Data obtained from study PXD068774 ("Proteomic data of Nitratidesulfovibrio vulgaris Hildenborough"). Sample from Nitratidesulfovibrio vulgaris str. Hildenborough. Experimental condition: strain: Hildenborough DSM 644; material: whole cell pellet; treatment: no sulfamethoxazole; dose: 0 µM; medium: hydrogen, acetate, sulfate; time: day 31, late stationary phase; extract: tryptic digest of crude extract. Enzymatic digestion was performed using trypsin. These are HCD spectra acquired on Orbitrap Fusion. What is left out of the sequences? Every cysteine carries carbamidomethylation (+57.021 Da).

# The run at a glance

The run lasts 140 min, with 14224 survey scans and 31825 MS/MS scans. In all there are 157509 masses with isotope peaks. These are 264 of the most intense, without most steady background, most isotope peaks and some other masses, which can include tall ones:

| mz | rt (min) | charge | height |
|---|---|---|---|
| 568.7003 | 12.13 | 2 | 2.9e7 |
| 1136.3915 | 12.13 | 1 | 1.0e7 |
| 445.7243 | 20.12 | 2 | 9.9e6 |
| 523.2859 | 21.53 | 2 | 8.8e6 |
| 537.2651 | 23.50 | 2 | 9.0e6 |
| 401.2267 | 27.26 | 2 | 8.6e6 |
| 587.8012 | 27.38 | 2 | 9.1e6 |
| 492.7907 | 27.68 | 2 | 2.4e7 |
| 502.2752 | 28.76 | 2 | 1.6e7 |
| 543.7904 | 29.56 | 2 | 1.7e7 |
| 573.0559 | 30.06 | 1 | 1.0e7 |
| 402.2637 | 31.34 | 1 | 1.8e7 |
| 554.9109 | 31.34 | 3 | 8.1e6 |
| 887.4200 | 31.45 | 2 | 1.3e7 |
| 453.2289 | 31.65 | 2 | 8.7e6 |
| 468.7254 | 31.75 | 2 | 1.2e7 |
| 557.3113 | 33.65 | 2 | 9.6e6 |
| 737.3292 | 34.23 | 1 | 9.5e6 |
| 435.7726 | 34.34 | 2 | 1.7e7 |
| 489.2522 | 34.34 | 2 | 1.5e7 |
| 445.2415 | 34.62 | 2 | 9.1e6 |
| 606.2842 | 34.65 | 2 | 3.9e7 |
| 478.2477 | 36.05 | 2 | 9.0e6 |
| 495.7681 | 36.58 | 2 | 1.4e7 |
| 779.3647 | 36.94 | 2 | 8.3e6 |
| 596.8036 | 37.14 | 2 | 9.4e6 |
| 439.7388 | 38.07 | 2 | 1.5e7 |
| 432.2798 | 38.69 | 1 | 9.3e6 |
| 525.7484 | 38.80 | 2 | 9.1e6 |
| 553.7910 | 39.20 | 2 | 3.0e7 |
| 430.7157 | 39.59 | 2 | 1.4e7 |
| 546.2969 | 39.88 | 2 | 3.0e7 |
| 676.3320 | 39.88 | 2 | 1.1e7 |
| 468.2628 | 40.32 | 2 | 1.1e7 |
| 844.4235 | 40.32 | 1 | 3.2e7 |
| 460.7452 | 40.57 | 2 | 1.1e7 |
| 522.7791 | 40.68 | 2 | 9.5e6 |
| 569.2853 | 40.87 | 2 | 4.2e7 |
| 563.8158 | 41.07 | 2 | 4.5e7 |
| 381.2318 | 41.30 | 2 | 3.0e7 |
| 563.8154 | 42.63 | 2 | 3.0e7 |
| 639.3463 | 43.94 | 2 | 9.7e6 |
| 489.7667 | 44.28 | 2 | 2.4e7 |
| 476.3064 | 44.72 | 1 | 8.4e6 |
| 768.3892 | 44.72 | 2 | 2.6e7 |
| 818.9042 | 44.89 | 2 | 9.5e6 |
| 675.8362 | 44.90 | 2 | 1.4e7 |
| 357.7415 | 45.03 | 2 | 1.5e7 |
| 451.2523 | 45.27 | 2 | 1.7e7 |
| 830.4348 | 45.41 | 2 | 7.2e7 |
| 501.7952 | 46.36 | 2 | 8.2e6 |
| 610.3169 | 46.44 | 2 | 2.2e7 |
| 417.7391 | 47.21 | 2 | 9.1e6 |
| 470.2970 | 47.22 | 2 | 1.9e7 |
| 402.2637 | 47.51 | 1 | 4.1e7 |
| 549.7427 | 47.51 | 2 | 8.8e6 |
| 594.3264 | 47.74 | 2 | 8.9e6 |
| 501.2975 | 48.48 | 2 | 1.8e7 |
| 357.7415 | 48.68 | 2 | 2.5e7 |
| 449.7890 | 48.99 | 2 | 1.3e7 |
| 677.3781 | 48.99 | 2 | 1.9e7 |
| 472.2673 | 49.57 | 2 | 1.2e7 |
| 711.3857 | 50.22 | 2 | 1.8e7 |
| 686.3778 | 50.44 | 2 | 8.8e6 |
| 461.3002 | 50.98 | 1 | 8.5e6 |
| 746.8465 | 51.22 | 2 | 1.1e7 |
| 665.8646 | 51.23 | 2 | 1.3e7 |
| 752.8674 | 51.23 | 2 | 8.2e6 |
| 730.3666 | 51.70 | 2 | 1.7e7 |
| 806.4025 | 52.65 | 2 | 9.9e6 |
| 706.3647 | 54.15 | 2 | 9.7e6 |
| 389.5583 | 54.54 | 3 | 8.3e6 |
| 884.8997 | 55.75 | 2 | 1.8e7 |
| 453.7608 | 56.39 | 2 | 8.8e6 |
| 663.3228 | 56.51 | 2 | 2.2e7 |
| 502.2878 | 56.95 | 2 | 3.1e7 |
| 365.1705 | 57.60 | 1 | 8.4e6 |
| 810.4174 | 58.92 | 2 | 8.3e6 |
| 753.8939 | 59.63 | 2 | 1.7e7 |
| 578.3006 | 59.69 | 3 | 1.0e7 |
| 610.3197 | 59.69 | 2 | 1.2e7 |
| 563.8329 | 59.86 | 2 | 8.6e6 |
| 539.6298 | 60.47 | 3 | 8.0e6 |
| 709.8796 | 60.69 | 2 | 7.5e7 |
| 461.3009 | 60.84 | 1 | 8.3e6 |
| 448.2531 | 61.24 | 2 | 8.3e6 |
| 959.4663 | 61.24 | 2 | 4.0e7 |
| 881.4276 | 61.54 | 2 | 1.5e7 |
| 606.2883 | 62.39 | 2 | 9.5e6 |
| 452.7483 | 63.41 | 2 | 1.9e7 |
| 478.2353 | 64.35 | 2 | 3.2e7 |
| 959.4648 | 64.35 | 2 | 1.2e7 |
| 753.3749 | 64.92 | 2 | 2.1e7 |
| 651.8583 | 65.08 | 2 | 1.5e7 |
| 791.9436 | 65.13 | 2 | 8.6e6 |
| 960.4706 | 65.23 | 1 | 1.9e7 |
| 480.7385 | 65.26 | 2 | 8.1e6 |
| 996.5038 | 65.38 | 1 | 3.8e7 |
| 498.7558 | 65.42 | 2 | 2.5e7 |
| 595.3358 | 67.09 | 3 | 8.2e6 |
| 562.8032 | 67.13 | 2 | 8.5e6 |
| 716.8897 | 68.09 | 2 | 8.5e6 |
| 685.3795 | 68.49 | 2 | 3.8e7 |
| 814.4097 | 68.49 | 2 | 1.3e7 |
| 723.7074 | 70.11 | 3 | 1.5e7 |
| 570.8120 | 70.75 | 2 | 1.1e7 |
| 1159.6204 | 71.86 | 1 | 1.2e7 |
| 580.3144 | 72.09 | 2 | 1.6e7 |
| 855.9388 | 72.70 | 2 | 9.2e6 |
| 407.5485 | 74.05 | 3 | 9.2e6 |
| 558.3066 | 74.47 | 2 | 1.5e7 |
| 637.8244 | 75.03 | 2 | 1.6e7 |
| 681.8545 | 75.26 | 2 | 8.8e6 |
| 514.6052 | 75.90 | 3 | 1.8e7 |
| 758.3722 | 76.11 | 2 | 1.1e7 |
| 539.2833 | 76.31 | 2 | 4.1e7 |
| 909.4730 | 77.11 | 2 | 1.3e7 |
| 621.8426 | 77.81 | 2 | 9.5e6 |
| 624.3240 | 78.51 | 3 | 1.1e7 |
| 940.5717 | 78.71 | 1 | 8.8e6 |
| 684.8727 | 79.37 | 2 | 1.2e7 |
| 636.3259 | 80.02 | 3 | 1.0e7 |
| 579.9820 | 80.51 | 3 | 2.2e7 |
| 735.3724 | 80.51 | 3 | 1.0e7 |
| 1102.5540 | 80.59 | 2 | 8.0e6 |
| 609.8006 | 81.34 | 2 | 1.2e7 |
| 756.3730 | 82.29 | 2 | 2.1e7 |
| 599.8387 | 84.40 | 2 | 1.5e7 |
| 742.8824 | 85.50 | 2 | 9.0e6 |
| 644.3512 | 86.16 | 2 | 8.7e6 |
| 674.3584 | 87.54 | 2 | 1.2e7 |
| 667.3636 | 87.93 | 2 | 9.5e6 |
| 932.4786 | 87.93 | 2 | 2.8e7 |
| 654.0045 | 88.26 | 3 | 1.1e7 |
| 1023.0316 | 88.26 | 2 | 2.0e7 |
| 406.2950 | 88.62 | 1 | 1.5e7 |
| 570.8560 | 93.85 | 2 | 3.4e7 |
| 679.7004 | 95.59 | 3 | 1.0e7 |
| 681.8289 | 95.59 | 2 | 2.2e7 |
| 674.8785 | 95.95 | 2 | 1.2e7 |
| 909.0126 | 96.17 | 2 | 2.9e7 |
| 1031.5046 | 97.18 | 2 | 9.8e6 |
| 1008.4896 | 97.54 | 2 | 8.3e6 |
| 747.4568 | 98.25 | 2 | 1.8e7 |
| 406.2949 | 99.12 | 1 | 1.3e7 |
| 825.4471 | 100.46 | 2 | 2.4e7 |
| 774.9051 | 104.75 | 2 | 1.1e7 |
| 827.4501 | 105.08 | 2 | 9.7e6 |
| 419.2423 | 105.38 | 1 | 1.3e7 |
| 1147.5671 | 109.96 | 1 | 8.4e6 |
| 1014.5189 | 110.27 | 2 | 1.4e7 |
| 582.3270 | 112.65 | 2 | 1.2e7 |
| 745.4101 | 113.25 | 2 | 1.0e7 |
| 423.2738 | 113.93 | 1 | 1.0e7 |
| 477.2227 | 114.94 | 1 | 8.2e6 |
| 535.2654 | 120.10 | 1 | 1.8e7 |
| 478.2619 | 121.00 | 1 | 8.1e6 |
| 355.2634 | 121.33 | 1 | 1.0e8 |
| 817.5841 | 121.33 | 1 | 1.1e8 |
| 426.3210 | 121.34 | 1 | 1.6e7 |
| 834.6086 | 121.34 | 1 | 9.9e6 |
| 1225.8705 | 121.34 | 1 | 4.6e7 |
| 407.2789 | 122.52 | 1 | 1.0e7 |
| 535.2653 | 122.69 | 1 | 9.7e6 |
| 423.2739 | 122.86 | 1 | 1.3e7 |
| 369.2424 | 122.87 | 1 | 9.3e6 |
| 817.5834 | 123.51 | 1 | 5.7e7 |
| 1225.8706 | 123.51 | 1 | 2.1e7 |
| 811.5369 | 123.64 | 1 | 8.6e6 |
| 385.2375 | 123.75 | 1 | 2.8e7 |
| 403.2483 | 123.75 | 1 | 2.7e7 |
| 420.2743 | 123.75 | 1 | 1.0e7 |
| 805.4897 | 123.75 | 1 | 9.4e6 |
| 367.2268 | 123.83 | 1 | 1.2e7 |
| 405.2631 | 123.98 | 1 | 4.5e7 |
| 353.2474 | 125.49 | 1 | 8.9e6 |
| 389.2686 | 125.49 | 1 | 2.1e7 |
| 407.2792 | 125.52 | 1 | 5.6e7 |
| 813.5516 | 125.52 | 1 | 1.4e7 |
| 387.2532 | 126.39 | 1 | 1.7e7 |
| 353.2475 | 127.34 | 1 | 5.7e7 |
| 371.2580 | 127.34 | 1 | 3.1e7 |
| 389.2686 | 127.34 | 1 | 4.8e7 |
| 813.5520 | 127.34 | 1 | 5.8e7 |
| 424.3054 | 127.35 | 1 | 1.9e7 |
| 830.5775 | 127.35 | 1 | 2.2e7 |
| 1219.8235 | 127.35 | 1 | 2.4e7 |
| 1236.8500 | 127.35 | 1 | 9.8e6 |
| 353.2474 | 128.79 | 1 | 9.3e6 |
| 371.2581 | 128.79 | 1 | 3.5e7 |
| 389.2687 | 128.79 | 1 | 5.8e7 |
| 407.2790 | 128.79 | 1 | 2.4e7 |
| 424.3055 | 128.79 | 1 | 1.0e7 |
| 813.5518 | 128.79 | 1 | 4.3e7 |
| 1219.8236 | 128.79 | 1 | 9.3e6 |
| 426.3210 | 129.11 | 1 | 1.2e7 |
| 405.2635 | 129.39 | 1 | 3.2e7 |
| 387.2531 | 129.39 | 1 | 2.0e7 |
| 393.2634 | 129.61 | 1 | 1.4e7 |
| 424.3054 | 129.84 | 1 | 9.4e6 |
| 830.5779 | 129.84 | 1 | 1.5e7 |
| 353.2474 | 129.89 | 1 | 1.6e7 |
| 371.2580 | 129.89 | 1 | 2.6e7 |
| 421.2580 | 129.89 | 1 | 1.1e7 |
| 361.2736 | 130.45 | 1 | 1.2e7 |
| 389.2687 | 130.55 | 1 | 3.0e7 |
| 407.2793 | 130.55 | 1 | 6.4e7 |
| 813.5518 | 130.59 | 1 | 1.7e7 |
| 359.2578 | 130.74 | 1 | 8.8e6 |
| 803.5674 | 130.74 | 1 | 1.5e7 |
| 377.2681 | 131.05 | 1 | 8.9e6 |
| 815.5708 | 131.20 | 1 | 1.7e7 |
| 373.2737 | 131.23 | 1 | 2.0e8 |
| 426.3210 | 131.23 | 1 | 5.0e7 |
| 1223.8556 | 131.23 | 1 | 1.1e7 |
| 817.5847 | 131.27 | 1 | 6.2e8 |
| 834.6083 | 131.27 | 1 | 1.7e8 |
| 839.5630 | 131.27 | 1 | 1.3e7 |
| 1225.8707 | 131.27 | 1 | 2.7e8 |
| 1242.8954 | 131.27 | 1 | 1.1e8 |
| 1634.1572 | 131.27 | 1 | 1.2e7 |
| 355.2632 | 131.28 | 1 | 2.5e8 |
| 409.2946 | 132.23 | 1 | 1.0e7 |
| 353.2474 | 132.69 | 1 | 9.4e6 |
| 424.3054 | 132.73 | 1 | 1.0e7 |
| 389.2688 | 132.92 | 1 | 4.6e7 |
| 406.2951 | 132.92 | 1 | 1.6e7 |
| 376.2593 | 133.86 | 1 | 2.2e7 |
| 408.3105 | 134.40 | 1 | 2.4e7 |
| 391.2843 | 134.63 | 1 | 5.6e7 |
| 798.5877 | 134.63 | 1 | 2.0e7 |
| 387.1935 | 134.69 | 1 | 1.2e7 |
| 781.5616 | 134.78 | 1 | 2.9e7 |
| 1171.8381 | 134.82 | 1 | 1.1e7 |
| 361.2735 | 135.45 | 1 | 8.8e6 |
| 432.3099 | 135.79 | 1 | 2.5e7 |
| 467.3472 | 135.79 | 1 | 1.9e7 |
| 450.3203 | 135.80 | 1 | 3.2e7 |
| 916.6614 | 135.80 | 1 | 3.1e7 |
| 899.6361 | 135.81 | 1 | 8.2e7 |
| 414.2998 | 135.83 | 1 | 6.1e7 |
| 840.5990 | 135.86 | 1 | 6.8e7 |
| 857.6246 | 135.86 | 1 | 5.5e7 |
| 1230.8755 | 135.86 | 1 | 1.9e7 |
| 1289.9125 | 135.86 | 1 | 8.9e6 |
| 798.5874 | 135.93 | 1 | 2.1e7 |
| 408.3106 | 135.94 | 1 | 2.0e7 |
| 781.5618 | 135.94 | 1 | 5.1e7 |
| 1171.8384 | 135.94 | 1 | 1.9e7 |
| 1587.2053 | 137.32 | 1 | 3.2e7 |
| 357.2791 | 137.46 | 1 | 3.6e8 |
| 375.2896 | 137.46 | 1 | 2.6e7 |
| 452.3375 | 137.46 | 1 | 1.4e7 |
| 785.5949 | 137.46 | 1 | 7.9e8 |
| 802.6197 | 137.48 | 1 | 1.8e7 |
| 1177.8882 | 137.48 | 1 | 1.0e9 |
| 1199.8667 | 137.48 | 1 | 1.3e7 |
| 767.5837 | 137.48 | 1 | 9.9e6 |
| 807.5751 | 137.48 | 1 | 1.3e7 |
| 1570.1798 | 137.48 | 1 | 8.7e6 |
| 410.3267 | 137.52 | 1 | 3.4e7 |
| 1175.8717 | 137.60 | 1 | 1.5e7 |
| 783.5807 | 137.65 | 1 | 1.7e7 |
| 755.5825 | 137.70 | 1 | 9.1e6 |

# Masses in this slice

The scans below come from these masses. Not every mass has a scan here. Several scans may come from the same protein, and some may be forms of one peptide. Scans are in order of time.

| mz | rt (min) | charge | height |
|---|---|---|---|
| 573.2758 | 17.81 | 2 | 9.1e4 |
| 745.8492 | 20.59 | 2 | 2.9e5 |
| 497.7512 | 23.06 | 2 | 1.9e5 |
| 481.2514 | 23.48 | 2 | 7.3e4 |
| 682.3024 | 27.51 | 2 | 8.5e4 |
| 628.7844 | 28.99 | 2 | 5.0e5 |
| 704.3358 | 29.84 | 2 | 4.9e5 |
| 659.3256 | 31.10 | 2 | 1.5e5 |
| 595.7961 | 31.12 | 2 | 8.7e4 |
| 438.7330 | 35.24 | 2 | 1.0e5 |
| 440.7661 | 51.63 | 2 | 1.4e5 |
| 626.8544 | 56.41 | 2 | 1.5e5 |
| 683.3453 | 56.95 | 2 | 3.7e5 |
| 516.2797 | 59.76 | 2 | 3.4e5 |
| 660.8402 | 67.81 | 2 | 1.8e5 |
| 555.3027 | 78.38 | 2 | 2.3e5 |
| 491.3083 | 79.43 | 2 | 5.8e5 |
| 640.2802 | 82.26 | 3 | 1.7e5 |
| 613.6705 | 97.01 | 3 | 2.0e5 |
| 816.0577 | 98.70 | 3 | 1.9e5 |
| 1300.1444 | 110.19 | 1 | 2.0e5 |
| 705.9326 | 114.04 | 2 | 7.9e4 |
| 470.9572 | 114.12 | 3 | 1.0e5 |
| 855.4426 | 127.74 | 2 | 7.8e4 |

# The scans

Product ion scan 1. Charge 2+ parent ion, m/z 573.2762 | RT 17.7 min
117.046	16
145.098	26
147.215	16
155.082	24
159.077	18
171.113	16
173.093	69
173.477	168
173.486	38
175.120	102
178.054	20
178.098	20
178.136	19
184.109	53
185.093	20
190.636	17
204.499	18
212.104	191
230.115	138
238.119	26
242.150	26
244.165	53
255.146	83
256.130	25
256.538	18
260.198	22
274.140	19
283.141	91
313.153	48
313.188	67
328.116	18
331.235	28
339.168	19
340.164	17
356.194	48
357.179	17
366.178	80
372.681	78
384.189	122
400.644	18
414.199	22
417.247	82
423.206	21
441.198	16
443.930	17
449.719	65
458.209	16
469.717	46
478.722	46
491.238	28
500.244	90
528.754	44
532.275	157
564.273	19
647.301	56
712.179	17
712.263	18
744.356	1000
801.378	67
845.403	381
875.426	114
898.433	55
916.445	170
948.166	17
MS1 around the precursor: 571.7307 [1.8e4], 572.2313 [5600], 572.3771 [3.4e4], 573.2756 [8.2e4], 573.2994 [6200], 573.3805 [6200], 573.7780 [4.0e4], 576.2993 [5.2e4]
Fragment assignments:
* 175.120 = y1 +R
* 417.247 = y3 +IE
* 532.275 = y4 +D
* 647.301 = y5 +D
* 744.356 = y6 +P
* 372.681 = y6++
* 845.403 = y7 +T
* 423.206 = y7++
* 916.445 = y8 +A
* 230.115 = b3 +AGT
* 414.199 = y7-H2O++
* 898.433 = y8-H2O
* 449.719 = y8-H2O++
* 500.244 = y9-H2O++
* 528.754 = y10-H2O++
* 212.104 = b3-H2O
* 283.141 = b4-H2O
* 384.189 = b5-H2O
* 564.273 = parent-H2O++
* 145.098 = internal-TA-CO
* 155.082 = internal-TA-H2O
* 159.077 = internal-GT
* 173.093 = internal-TA
* 256.130 = internal-TAT-H2O
* 274.140 = internal-TAT
* 328.116 = internal-PDD
* 441.198 = internal-PDDI
Rank 1: AGTATPDDIER (confident)
Source protein: Chemotaxis protein CheZ, putative (DVU_1458, Q72C26)

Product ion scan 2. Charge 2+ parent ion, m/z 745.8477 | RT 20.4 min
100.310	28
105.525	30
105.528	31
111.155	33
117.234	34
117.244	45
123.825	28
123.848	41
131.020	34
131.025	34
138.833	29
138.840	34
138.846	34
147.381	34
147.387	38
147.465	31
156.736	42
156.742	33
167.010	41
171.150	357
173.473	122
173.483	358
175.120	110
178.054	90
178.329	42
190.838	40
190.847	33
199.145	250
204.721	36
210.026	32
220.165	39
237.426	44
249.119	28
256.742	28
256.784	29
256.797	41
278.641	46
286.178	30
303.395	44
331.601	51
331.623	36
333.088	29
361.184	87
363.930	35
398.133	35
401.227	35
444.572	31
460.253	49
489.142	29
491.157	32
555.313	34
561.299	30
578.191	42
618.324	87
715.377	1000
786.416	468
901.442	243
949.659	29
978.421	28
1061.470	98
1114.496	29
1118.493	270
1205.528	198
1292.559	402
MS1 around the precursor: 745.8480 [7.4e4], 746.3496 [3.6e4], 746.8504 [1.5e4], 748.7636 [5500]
Fragment assignments:
* 175.120 = y1 +R
* 361.184 = y3 +AD
* 460.253 = y4 +V
* 561.299 = y5 +T
* 618.324 = y6 +G
* 715.377 = y7 +P
* 786.416 = y8 +A
* 901.442 = y9 +D
* 1061.470 = y10 +C
* 1118.493 = y11 +G
* 1205.528 = y12 +S
* 1292.559 = y13 +S
* 199.145 = b2 +VV
* 286.178 = b3 +S
* 171.150 = a2
* 333.088 = internal-GCD
Rank 1: VVSSGCDAPGTVADR (confident)
Source protein: Damage-control phosphatase ARMT1-like metal-binding domain-containing protein (DVU_2984, Q726X2)

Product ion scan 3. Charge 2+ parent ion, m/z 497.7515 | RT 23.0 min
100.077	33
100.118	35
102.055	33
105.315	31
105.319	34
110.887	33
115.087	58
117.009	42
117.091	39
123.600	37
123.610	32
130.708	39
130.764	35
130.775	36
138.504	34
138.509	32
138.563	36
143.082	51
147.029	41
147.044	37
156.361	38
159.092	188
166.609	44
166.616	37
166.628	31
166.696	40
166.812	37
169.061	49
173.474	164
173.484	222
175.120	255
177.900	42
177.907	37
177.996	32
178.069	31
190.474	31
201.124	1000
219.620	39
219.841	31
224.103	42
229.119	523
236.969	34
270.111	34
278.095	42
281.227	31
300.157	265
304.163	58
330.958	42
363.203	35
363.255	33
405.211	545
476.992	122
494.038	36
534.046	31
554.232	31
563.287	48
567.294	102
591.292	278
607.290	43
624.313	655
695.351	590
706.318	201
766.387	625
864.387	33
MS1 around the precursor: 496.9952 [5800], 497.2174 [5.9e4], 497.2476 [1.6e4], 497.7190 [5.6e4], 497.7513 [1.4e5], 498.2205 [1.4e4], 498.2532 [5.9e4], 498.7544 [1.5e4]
Fragment assignments:
* 175.120 = y1 +R
* 567.294 = y5
* 624.313 = y6 +G
* 695.351 = y7 +A
* 766.387 = y8 +A
* 229.119 = b2 +DL
* 300.157 = b3 +A
* 607.290 = y6-NH3
* 201.124 = a2
* 115.087 = internal-AA-CO
* 143.082 = internal-AA
Rank 1: DLAAGGTYAR (confident)
Source protein: Damage-control phosphatase ARMT1-like metal-binding domain-containing protein (DVU_2984, Q726X2)

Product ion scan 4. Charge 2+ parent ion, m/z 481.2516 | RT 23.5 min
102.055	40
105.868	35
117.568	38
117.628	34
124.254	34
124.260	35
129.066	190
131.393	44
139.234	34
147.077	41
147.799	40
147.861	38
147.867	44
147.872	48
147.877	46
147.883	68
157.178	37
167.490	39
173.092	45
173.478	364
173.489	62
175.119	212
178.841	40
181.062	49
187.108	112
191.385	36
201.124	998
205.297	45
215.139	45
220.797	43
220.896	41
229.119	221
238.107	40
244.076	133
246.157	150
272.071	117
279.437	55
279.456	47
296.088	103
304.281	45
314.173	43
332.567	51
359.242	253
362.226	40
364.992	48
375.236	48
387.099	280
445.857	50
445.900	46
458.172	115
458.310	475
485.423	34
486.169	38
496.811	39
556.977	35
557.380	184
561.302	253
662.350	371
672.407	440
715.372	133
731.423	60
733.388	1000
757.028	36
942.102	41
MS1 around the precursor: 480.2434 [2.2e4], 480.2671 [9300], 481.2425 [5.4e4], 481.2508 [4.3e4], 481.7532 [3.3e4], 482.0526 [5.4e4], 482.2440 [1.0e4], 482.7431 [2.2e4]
Fragment assignments:
* 175.119 = y1 +R
* 375.236 = y3 +SI
* 561.302 = y5 +GE
* 662.350 = y6 +T
* 733.388 = y7 +A
* 229.119 = b2 +DI
* 715.372 = y7-H2O
* 201.124 = a2
* 173.092 = internal-AT
* 102.055 = imm E
Rank 1: DIATGESIR (confident)
Source protein: AsmA family protein (DVU_0815, Q72DW4)
Likely co-fragmented peptide: ECDVVIAR (2+), giving y2 246.157, y3 359.242, y4 458.310, y5 557.380, y6 672.407

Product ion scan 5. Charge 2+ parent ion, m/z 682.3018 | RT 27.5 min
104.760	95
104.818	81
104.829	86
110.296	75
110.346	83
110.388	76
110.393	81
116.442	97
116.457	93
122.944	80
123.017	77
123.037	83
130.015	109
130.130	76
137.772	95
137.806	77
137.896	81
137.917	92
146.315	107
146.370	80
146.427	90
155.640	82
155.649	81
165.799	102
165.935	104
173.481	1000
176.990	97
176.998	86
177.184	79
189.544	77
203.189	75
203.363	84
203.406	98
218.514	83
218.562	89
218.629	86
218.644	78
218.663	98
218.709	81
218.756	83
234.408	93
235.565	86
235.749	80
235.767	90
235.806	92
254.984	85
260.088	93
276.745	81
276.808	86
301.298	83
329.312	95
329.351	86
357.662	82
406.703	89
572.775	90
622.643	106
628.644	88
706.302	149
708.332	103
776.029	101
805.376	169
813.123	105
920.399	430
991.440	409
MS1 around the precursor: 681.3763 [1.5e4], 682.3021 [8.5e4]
Fragment assignments:
* 706.302 = y6
* 805.376 = y7 +V
* 920.399 = y8 +D
* 991.440 = y9 +A
* 260.088 = b3 +DGS
Rank 1: DGSLADVDEDTAR (probable)
Source protein: HD domain protein (DVU_2551, Q728Q2)

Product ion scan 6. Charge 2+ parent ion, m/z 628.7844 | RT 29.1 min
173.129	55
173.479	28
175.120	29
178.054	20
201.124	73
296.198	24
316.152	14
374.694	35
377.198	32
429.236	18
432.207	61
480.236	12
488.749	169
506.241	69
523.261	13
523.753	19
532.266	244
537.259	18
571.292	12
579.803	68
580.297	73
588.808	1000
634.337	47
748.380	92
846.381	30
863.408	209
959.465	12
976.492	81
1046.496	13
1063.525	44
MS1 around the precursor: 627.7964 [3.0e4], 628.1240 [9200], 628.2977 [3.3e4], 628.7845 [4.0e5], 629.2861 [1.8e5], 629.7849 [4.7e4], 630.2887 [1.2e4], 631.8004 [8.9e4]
Fragment assignments: none
Rank 1: no reliable match

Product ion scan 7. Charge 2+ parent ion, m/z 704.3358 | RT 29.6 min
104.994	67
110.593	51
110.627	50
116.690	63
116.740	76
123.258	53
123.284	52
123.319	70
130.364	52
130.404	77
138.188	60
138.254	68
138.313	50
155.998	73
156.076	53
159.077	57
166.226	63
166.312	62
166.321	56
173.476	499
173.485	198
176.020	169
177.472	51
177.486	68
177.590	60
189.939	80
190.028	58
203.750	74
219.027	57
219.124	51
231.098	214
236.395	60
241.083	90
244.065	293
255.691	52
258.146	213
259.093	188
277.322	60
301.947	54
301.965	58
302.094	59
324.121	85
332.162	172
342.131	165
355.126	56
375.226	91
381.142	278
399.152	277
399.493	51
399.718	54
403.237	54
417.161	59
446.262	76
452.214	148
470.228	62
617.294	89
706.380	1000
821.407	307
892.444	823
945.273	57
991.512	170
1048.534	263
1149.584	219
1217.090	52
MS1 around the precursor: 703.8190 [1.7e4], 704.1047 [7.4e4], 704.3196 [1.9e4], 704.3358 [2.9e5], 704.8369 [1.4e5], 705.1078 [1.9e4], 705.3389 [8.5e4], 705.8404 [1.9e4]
Fragment assignments:
* 375.226 = y3 +VEK
* 446.262 = y4 +A
* 706.380 = y6 +PY
* 821.407 = y7 +D
* 892.444 = y8 +A
* 991.512 = y9 +V
* 1048.534 = y10 +G
* 1149.584 = y11 +T
* 259.093 = b2 +EE
* 417.161 = b4 +TG
* 258.146 = y2-H2O
* 241.083 = b2-H2O
* 342.131 = b3-H2O
* 399.152 = b4-H2O
* 231.098 = a2
* 159.077 = internal-TG
* 332.162 = internal-PYA
Rank 1: EETGVADPYAVEK (confident)
Source protein: Damage-control phosphatase ARMT1-like metal-binding domain-containing protein (DVU_2984, Q726X2)

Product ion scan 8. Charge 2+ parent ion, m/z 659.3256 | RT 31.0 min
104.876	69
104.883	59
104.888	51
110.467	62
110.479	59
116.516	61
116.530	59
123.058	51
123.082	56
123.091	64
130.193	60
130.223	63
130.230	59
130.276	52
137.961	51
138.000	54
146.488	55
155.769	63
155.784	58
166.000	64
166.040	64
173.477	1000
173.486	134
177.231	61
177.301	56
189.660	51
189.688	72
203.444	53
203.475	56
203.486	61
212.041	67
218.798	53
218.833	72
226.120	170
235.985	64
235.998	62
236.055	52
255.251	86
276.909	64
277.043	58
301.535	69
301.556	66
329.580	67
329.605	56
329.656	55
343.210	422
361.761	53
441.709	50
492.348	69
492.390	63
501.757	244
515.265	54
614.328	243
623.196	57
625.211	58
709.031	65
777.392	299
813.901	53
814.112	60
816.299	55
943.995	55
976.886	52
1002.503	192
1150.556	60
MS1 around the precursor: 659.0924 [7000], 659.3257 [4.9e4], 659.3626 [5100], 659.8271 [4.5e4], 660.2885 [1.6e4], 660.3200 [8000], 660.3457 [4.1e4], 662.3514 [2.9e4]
Fragment assignments:
* 343.210 = y3 +PAR
* 614.328 = y6 +GVD
* 777.392 = y7 +Y
* 1002.503 = y9 +PQ
* 501.757 = y9++
Rank 1: LSDPQYGVDPAR (probable)
Source protein: AsmA family protein (DVU_0815, Q72DW4)

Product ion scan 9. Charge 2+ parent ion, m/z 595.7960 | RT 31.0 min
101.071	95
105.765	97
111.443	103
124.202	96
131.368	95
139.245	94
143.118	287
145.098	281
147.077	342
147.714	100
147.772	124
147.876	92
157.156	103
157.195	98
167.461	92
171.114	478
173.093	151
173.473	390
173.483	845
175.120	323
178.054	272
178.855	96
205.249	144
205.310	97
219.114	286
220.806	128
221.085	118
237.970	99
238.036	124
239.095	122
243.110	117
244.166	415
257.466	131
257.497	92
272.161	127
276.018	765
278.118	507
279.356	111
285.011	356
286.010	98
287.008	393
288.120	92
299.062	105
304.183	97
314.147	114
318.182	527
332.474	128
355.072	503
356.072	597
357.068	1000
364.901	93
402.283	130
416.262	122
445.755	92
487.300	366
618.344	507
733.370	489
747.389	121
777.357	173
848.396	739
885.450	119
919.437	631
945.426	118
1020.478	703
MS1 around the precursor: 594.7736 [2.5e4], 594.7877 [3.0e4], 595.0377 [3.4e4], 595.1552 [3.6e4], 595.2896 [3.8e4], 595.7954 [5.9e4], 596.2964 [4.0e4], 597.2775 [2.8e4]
Fragment assignments:
* 175.120 = y1 +R
* 416.262 = y4 +AAV
* 487.300 = y5 +A
* 618.344 = y6 +M
* 733.370 = y7 +D
* 848.396 = y8 +D
* 919.437 = y9 +A
* 1020.478 = y10 +T
* 171.114 = b2 +VA
* 272.161 = b3 +T
* 143.118 = a2
* 244.166 = a3
* 288.120 = internal-TAD
Rank 1: VATADDMAAAVR (confident)
Source protein: Adenosylcobinamide-GDP ribazoletransferase (cobS, Q72DL5)

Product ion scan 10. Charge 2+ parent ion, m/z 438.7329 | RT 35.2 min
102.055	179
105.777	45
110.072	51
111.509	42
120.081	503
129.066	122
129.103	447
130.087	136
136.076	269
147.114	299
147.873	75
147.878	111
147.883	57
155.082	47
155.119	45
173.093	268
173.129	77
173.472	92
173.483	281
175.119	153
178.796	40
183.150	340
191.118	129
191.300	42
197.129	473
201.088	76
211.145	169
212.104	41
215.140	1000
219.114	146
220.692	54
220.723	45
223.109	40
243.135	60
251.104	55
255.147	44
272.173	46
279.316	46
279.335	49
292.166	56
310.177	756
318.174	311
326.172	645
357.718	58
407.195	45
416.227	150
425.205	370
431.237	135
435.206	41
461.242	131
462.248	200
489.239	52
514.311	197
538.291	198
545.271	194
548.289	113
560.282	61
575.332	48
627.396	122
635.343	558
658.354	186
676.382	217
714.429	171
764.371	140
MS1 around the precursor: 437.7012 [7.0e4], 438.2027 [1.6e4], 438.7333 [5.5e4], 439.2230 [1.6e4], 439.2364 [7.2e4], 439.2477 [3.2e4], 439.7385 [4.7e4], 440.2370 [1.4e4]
Fragment assignments:
* 175.119 = y1 +R
* 272.173 = y2 +P
* 416.227 = y4 +GS
* 545.271 = y5 +E
* 658.354 = y6 +L
* 219.114 = b2 +FA
* 461.242 = b4 +LE
* 255.147 = y2-NH3
* 191.118 = a2
* 102.055 = imm E
* 120.081 = imm F
Rank 1: FALEGSPR (likely)
Source protein: AsmA family protein (DVU_0815, Q72DW4), if the peptide is right

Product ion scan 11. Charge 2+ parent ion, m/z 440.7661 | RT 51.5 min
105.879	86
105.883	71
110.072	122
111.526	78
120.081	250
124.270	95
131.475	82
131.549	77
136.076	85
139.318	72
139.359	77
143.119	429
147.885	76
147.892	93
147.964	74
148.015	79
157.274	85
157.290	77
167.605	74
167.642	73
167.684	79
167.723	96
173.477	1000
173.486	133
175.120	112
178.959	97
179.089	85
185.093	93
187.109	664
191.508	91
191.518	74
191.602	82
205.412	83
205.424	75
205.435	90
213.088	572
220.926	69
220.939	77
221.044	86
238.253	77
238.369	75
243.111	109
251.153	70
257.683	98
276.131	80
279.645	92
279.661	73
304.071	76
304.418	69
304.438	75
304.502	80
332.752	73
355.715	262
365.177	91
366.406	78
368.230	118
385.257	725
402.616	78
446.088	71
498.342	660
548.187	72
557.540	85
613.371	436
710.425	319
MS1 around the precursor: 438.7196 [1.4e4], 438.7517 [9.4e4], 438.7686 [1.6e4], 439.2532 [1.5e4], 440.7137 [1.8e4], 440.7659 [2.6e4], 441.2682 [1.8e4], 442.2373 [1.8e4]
Fragment assignments:
* 175.120 = y1 +R
* 385.257 = y3 +PI
* 498.342 = y4 +I
* 613.371 = y5 +D
* 710.425 = y6 +P
* 355.715 = y6++
* 368.230 = y3-NH3
* 143.119 = a2
Rank 1: GLPDIPIR (confident)
Source protein: AsmA family protein (DVU_0815, Q72DW4)

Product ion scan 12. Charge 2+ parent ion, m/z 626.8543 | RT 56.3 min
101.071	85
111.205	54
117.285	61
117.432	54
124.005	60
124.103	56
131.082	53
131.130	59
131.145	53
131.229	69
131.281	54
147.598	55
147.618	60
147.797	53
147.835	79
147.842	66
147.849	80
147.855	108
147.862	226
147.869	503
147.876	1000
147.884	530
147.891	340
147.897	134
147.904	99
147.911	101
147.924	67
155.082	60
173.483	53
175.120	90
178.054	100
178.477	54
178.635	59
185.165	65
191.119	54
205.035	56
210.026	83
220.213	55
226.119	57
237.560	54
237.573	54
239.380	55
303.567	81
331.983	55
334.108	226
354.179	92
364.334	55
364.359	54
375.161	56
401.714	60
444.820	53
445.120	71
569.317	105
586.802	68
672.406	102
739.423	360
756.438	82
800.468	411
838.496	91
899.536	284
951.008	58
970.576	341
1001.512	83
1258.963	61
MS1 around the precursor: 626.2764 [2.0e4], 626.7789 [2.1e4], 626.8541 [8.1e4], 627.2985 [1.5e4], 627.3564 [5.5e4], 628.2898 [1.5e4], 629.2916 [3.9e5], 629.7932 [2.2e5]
Fragment assignments:
* 175.120 = y1 +R
* 672.406 = y6
* 800.468 = y7 +Q
* 899.536 = y8 +V
* 970.576 = y9 +A
* 155.082 = b2 +GP
* 354.179 = b4 +QA
* 101.071 = imm Q
Rank 1: GPQAVQGILVDR (confident)
Source protein: L-aspartate oxidase (nadB, Q72B29)

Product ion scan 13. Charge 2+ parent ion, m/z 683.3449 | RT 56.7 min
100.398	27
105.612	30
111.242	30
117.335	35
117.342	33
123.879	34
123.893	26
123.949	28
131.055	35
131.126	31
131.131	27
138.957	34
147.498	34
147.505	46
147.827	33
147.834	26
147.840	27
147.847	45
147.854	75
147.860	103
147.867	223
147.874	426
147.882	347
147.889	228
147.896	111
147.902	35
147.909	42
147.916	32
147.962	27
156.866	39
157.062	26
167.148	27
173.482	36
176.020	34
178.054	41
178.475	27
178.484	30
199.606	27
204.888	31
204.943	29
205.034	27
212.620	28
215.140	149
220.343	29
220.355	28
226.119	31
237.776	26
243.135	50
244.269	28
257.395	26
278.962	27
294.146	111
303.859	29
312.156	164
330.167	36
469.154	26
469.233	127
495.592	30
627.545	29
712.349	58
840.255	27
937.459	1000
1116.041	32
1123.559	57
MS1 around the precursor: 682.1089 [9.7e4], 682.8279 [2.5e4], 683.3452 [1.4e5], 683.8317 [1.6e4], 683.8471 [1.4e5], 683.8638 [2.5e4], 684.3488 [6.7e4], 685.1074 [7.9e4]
Fragment assignments:
* 712.349 = y6
* 937.459 = y8 +PQ
* 469.233 = y8++
* 1123.559 = y10 +SV
* 243.135 = b2 +EL
* 330.167 = b3 +S
* 312.156 = b3-H2O
* 215.140 = a2
Rank 1: ELSVPQGTTMFR (probable)
Source protein: Damage-control phosphatase ARMT1-like metal-binding domain-containing protein (DVU_2984, Q726X2)

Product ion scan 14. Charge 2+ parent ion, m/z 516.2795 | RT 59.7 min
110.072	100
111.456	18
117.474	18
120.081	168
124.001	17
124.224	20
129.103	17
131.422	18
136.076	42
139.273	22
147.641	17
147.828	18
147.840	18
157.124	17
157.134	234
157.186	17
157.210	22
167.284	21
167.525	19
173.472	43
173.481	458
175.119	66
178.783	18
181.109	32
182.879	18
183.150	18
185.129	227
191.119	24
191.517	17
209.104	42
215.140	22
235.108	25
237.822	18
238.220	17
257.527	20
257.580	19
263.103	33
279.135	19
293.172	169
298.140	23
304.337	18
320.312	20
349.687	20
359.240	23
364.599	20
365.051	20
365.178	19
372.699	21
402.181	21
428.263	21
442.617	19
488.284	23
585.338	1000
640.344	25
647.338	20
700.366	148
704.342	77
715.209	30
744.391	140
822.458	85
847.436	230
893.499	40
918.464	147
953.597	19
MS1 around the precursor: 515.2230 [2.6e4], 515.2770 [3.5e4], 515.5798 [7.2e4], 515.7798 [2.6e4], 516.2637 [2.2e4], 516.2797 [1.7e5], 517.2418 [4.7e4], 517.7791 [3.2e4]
Fragment assignments:
* 175.119 = y1 +R
* 359.240 = y3 +AL
* 488.284 = y4 +E
* 585.338 = y5 +P
* 293.172 = y5++
* 700.366 = y6 +D
* 847.436 = y7 +F
* 918.464 = y8 +A
* 185.129 = b2 +LA
* 157.134 = a2
* 235.108 = internal-FD-CO
* 263.103 = internal-FD
* 298.140 = internal-PEA
* 120.081 = imm F
Rank 1: LAFDPEALR (confident)
Source protein: AsmA family protein (DVU_0815, Q72DW4)

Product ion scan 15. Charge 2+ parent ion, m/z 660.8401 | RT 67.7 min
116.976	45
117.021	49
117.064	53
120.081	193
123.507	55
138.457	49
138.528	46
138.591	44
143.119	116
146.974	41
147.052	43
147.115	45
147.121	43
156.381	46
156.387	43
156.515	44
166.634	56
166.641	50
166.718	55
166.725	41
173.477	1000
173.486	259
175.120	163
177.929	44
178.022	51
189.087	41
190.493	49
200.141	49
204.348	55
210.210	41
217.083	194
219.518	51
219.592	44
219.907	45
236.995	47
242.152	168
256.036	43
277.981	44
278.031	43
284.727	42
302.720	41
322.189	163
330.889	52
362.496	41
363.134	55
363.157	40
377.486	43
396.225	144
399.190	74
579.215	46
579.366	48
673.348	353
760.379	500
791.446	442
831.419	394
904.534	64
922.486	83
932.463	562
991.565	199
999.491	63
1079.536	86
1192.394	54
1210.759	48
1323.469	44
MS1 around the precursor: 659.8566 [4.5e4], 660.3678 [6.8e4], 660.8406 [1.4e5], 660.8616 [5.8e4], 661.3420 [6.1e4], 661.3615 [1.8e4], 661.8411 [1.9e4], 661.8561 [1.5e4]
Fragment assignments:
* 175.120 = y1 +R
* 673.348 = y5
* 760.379 = y6 +S
* 831.419 = y7 +A
* 932.463 = y8 +T
* 1079.536 = y9 +F
* 242.152 = b3 +AGL
* 120.081 = imm F
Rank 1: AGLFTASPLQCR (confident)
Source protein: AsmA family protein (DVU_0815, Q72DW4)
Likely co-fragmented peptide: SEISLPDYLKR (2+), giving b2 217.083, y4 579.366, y6 791.446, y7 904.534, y8 991.565

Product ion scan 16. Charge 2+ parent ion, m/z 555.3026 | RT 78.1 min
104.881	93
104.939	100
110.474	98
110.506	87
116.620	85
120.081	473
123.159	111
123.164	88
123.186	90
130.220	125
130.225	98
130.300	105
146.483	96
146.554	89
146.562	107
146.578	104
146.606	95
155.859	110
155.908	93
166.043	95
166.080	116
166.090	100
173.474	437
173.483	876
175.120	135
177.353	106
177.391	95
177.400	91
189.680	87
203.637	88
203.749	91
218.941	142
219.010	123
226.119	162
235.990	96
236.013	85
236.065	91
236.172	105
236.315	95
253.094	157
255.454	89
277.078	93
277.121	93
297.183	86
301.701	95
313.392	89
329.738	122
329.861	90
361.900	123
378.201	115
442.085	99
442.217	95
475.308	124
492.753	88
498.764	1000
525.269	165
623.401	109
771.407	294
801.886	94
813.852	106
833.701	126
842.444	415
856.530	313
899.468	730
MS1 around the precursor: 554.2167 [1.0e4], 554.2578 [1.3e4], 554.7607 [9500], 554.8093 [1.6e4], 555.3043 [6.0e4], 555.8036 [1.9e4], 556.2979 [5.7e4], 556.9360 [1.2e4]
Fragment assignments:
* 378.201 = y4
* 525.269 = y5 +F
* 771.407 = y7 +FV
* 842.444 = y8 +A
* 899.468 = y9 +G
* 498.764 = y10++ +P
* 226.119 = internal-PGA
* 120.081 = imm F
Rank 1: IPGAFVFSSGK (confident)
Source protein: Glutamate synthase, amidotransferase subunit, putative (DVU_1822, Q72B17)

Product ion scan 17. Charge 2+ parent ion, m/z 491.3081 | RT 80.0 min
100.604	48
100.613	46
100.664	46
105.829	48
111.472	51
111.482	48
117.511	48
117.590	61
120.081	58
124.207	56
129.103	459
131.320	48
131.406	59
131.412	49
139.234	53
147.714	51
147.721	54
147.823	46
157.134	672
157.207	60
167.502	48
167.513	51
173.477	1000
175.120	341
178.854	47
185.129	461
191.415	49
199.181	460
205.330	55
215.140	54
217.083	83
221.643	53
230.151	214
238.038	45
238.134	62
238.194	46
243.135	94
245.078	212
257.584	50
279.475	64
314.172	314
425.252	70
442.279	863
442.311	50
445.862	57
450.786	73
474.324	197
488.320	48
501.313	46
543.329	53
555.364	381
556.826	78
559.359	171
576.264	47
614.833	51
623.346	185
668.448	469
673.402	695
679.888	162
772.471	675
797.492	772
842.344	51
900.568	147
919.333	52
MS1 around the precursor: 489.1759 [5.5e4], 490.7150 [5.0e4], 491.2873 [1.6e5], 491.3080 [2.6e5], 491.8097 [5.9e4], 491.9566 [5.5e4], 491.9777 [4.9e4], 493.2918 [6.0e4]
Fragment assignments:
* 175.120 = y1 +R
* 442.279 = y4 +PGL
* 221.643 = y4++
* 555.364 = y5 +L
* 668.448 = y6 +L
* 797.492 = y7 +E
* 185.129 = b2 +AL
* 314.172 = b3 +E
* 425.252 = y4-NH3
* 157.134 = a2
Rank 1: ALELLPGLR (confident)
Source protein: Damage-control phosphatase ARMT1-like metal-binding domain-containing protein (DVU_2984, Q726X2)
Likely co-fragmented peptide: LLDETKVNASLIR (3+), giving y4 488.320, y5 559.359, y6 673.402, y7 772.471, y8 900.568

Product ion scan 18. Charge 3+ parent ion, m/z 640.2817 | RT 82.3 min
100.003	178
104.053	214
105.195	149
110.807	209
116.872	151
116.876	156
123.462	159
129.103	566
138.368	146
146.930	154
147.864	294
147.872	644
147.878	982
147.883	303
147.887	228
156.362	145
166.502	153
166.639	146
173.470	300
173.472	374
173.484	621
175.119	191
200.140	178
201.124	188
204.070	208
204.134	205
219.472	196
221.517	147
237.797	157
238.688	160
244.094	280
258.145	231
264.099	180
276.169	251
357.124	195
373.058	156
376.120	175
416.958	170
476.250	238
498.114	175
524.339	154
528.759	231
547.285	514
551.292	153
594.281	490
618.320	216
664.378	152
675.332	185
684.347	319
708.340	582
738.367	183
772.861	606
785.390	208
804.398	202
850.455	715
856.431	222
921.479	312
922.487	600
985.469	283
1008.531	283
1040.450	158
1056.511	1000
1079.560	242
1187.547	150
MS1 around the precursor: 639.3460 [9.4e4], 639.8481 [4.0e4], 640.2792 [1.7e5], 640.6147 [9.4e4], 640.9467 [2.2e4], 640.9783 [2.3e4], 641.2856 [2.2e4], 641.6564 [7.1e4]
Fragment assignments:
* 175.119 = y1 +R
* 276.169 = y2 +T
* 476.250 = y4 +AE
* 547.285 = y5 +A
* 684.347 = y6 +H
* 785.390 = y7 +T
* 856.431 = y8 +A
* 985.469 = y9 +E
* 1056.511 = y10 +A
* 528.759 = y10++
* 1187.547 = y11 +M
* 594.281 = y11++
* 708.340 = y13++ +DL
* 772.861 = y14++ +E
* 244.094 = b2 +EN
* 357.124 = b3-H2O
* 376.120 = internal-MED
* 104.053 = imm M
Rank 1: ENMEDLMAEATHAAETR (confident)
Source protein: Uncharacterized protein (DVU_3330, Q725U5)

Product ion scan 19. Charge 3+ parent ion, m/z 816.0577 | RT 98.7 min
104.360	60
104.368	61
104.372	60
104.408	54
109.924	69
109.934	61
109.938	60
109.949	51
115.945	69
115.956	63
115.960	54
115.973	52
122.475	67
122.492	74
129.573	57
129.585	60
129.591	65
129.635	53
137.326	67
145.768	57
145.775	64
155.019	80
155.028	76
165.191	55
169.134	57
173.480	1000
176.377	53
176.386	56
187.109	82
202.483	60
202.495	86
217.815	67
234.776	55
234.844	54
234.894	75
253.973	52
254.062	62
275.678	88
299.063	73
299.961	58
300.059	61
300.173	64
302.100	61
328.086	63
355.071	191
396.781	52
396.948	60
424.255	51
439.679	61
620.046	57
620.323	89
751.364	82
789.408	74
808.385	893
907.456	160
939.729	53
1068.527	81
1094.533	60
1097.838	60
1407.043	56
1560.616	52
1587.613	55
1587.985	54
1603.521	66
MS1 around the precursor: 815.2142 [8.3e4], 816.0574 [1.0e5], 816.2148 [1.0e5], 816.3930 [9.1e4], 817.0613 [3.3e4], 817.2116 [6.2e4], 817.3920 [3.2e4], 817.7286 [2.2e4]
Fragment assignments:
* 620.323 = y5
* 751.364 = y6 +M
* 808.385 = y7 +G
* 907.456 = y8 +V
* 187.109 = a2
* 302.100 = internal-DAD
* 424.255 = internal-PVLN
Rank 1: DVPVLNDATLEDADAVGMTALCR (possible)
Source protein: Damage-control phosphatase ARMT1-like metal-binding domain-containing protein (DVU_2984, Q726X2), if the peptide is right

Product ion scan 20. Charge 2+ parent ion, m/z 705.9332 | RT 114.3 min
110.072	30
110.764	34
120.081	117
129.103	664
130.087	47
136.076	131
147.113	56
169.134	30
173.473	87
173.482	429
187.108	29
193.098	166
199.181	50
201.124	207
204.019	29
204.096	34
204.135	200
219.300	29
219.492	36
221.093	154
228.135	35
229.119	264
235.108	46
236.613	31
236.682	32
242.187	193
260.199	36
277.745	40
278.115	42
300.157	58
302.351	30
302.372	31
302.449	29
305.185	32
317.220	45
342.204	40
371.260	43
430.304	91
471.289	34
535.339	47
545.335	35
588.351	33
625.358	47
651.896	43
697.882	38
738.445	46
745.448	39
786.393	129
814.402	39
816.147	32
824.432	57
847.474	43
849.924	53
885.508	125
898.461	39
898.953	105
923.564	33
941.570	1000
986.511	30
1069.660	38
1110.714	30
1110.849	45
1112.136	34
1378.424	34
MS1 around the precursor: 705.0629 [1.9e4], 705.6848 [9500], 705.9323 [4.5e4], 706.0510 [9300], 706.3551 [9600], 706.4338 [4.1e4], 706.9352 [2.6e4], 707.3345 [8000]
Fragment assignments:
* 147.113 = y1 +K
* 204.135 = y2 +G
* 317.220 = y3 +L
* 430.304 = y4 +L
* 545.335 = y5 +D
* 745.448 = y7 +VT
* 941.570 = y9 +PV
* 471.289 = y9++
* 1069.660 = y10 +K
* 535.339 = y10++
* 229.119 = b2 +ID
* 342.204 = b3 +L
* 129.103 = y1-H2O
* 130.087 = y1-NH3
* 187.108 = y2-NH3
* 923.564 = y9-H2O
* 201.124 = a2
* 625.358 = internal-PVVTDL
Rank 1: IDLKPVVTDLLGK (confident)
Source protein: Uncharacterized protein (DVU_3330, Q725U5)

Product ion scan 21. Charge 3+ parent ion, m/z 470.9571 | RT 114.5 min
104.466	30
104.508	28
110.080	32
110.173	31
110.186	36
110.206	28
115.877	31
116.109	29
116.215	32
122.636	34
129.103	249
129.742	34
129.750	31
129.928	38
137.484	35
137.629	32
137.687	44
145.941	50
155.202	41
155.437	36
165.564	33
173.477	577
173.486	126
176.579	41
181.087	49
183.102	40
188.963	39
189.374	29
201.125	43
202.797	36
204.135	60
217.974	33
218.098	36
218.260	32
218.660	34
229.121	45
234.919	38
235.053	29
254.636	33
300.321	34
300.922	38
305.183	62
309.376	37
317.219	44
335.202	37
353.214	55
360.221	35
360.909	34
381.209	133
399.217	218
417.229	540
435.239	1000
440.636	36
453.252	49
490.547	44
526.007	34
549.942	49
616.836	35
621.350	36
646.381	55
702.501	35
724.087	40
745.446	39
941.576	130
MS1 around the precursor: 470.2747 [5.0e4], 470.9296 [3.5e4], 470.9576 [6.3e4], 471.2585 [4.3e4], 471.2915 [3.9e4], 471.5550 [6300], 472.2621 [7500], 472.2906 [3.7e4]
The same neutral mass as scan 20, in a different charge state and at about the same time. Shared peaks include that scan's b2, y2, y3, y7 and y9.
Fragment assignments:
* 204.135 = y2 +GK
* 317.219 = y3 +L
* 646.381 = y6 +TDL
* 745.446 = y7 +V
* 941.576 = y9 +PV
* 229.121 = b2 +ID
* 129.103 = y1-H2O
* 201.125 = a2
Rank 1: IDLKPVVTDLLGK (probable)
Source protein: Uncharacterized protein (DVU_3330, Q725U5)

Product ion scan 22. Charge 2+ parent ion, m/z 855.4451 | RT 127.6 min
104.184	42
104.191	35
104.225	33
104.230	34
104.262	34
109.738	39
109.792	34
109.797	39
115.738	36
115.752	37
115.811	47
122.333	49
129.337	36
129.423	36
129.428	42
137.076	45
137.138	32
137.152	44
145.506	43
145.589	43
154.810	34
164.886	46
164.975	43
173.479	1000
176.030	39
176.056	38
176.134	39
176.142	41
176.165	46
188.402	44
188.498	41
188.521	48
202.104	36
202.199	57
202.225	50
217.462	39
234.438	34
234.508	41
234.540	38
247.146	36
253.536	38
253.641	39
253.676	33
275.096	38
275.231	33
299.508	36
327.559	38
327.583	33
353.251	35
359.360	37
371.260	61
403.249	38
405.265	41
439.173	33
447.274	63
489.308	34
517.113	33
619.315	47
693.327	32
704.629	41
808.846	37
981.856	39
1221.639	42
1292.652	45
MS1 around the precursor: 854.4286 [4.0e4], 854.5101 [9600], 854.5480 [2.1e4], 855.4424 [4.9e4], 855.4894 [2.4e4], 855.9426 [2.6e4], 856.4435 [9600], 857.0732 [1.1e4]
Fragment assignments: none
Rank 1: no peptide assigned

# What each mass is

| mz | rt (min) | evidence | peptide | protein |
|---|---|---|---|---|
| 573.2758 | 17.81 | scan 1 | AGTATPDDIER | Chemotaxis protein CheZ, putative (Q72C26) |
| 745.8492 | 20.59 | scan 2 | VVSSGCDAPGTVADR | Damage-control phosphatase ARMT1-like metal-binding domain-containing protein (Q726X2) |
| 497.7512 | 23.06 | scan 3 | DLAAGGTYAR | Damage-control phosphatase ARMT1-like metal-binding domain-containing protein (Q726X2) |
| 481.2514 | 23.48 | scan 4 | DIATGESIR | AsmA family protein (Q72DW4) |
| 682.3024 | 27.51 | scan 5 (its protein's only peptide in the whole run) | DGSLADVDEDTAR | HD domain protein (Q728Q2) (rests on one peptide) |
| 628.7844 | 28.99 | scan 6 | unassigned | - |
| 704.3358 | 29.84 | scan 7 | EETGVADPYAVEK | Damage-control phosphatase ARMT1-like metal-binding domain-containing protein (Q726X2) |
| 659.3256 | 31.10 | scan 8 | LSDPQYGVDPAR | AsmA family protein (Q72DW4) |
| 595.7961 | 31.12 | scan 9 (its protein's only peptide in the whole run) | VATADDMAAAVR | cobS (rests on one peptide) |
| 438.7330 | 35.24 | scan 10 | FALEGSPR (uncertain) | AsmA family protein (Q72DW4), if the peptide is right |
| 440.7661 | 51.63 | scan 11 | GLPDIPIR | AsmA family protein (Q72DW4) |
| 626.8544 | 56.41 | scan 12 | GPQAVQGILVDR | nadB |
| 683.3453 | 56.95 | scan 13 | ELSVPQGTTMFR | Damage-control phosphatase ARMT1-like metal-binding domain-containing protein (Q726X2) |
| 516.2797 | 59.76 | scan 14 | LAFDPEALR | AsmA family protein (Q72DW4) |
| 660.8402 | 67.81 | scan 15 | AGLFTASPLQCR | AsmA family protein (Q72DW4) |
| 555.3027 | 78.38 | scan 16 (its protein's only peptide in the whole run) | IPGAFVFSSGK | Glutamate synthase, amidotransferase subunit, putative (Q72B17) (rests on one peptide) |
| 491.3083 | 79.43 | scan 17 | ALELLPGLR | Damage-control phosphatase ARMT1-like metal-binding domain-containing protein (Q726X2) |
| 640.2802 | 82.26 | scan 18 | ENMEDLMAEATHAAETR | Uncharacterized protein (Q725U5) |
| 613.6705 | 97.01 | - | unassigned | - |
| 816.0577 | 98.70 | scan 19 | DVPVLNDATLEDADAVGMTALCR (uncertain) | Damage-control phosphatase ARMT1-like metal-binding domain-containing protein (Q726X2), if the peptide is right |
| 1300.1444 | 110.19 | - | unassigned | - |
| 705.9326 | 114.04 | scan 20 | IDLKPVVTDLLGK | Uncharacterized protein (Q725U5) |
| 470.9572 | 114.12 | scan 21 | IDLKPVVTDLLGK | Uncharacterized protein (Q725U5) |
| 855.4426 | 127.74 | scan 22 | unassigned | - |

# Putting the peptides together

- Scans 2, 3, 7, 13 and 17: 5 peptides of Damage-control phosphatase ARMT1-like metal-binding domain-containing protein (DVU_2984, Q726X2). These scans cover residues 114-126, 133-141, 185-194, 261-275 and 322-333 of its 335 residues. Scan 19 may belong here too.
- Scans 4, 8, 11, 14 and 15: 5 peptides of AsmA family protein (DVU_0815, Q72DW4). These scans cover residues 28-36, 179-187, 476-487, 642-649 and 654-665 of its 701 residues. Scan 10 may belong here too.
- Scans 18, 20 and 21: 2 peptides of Uncharacterized protein (DVU_3330, Q725U5). These scans cover residues 30-42 and 59-75 of its 91 residues.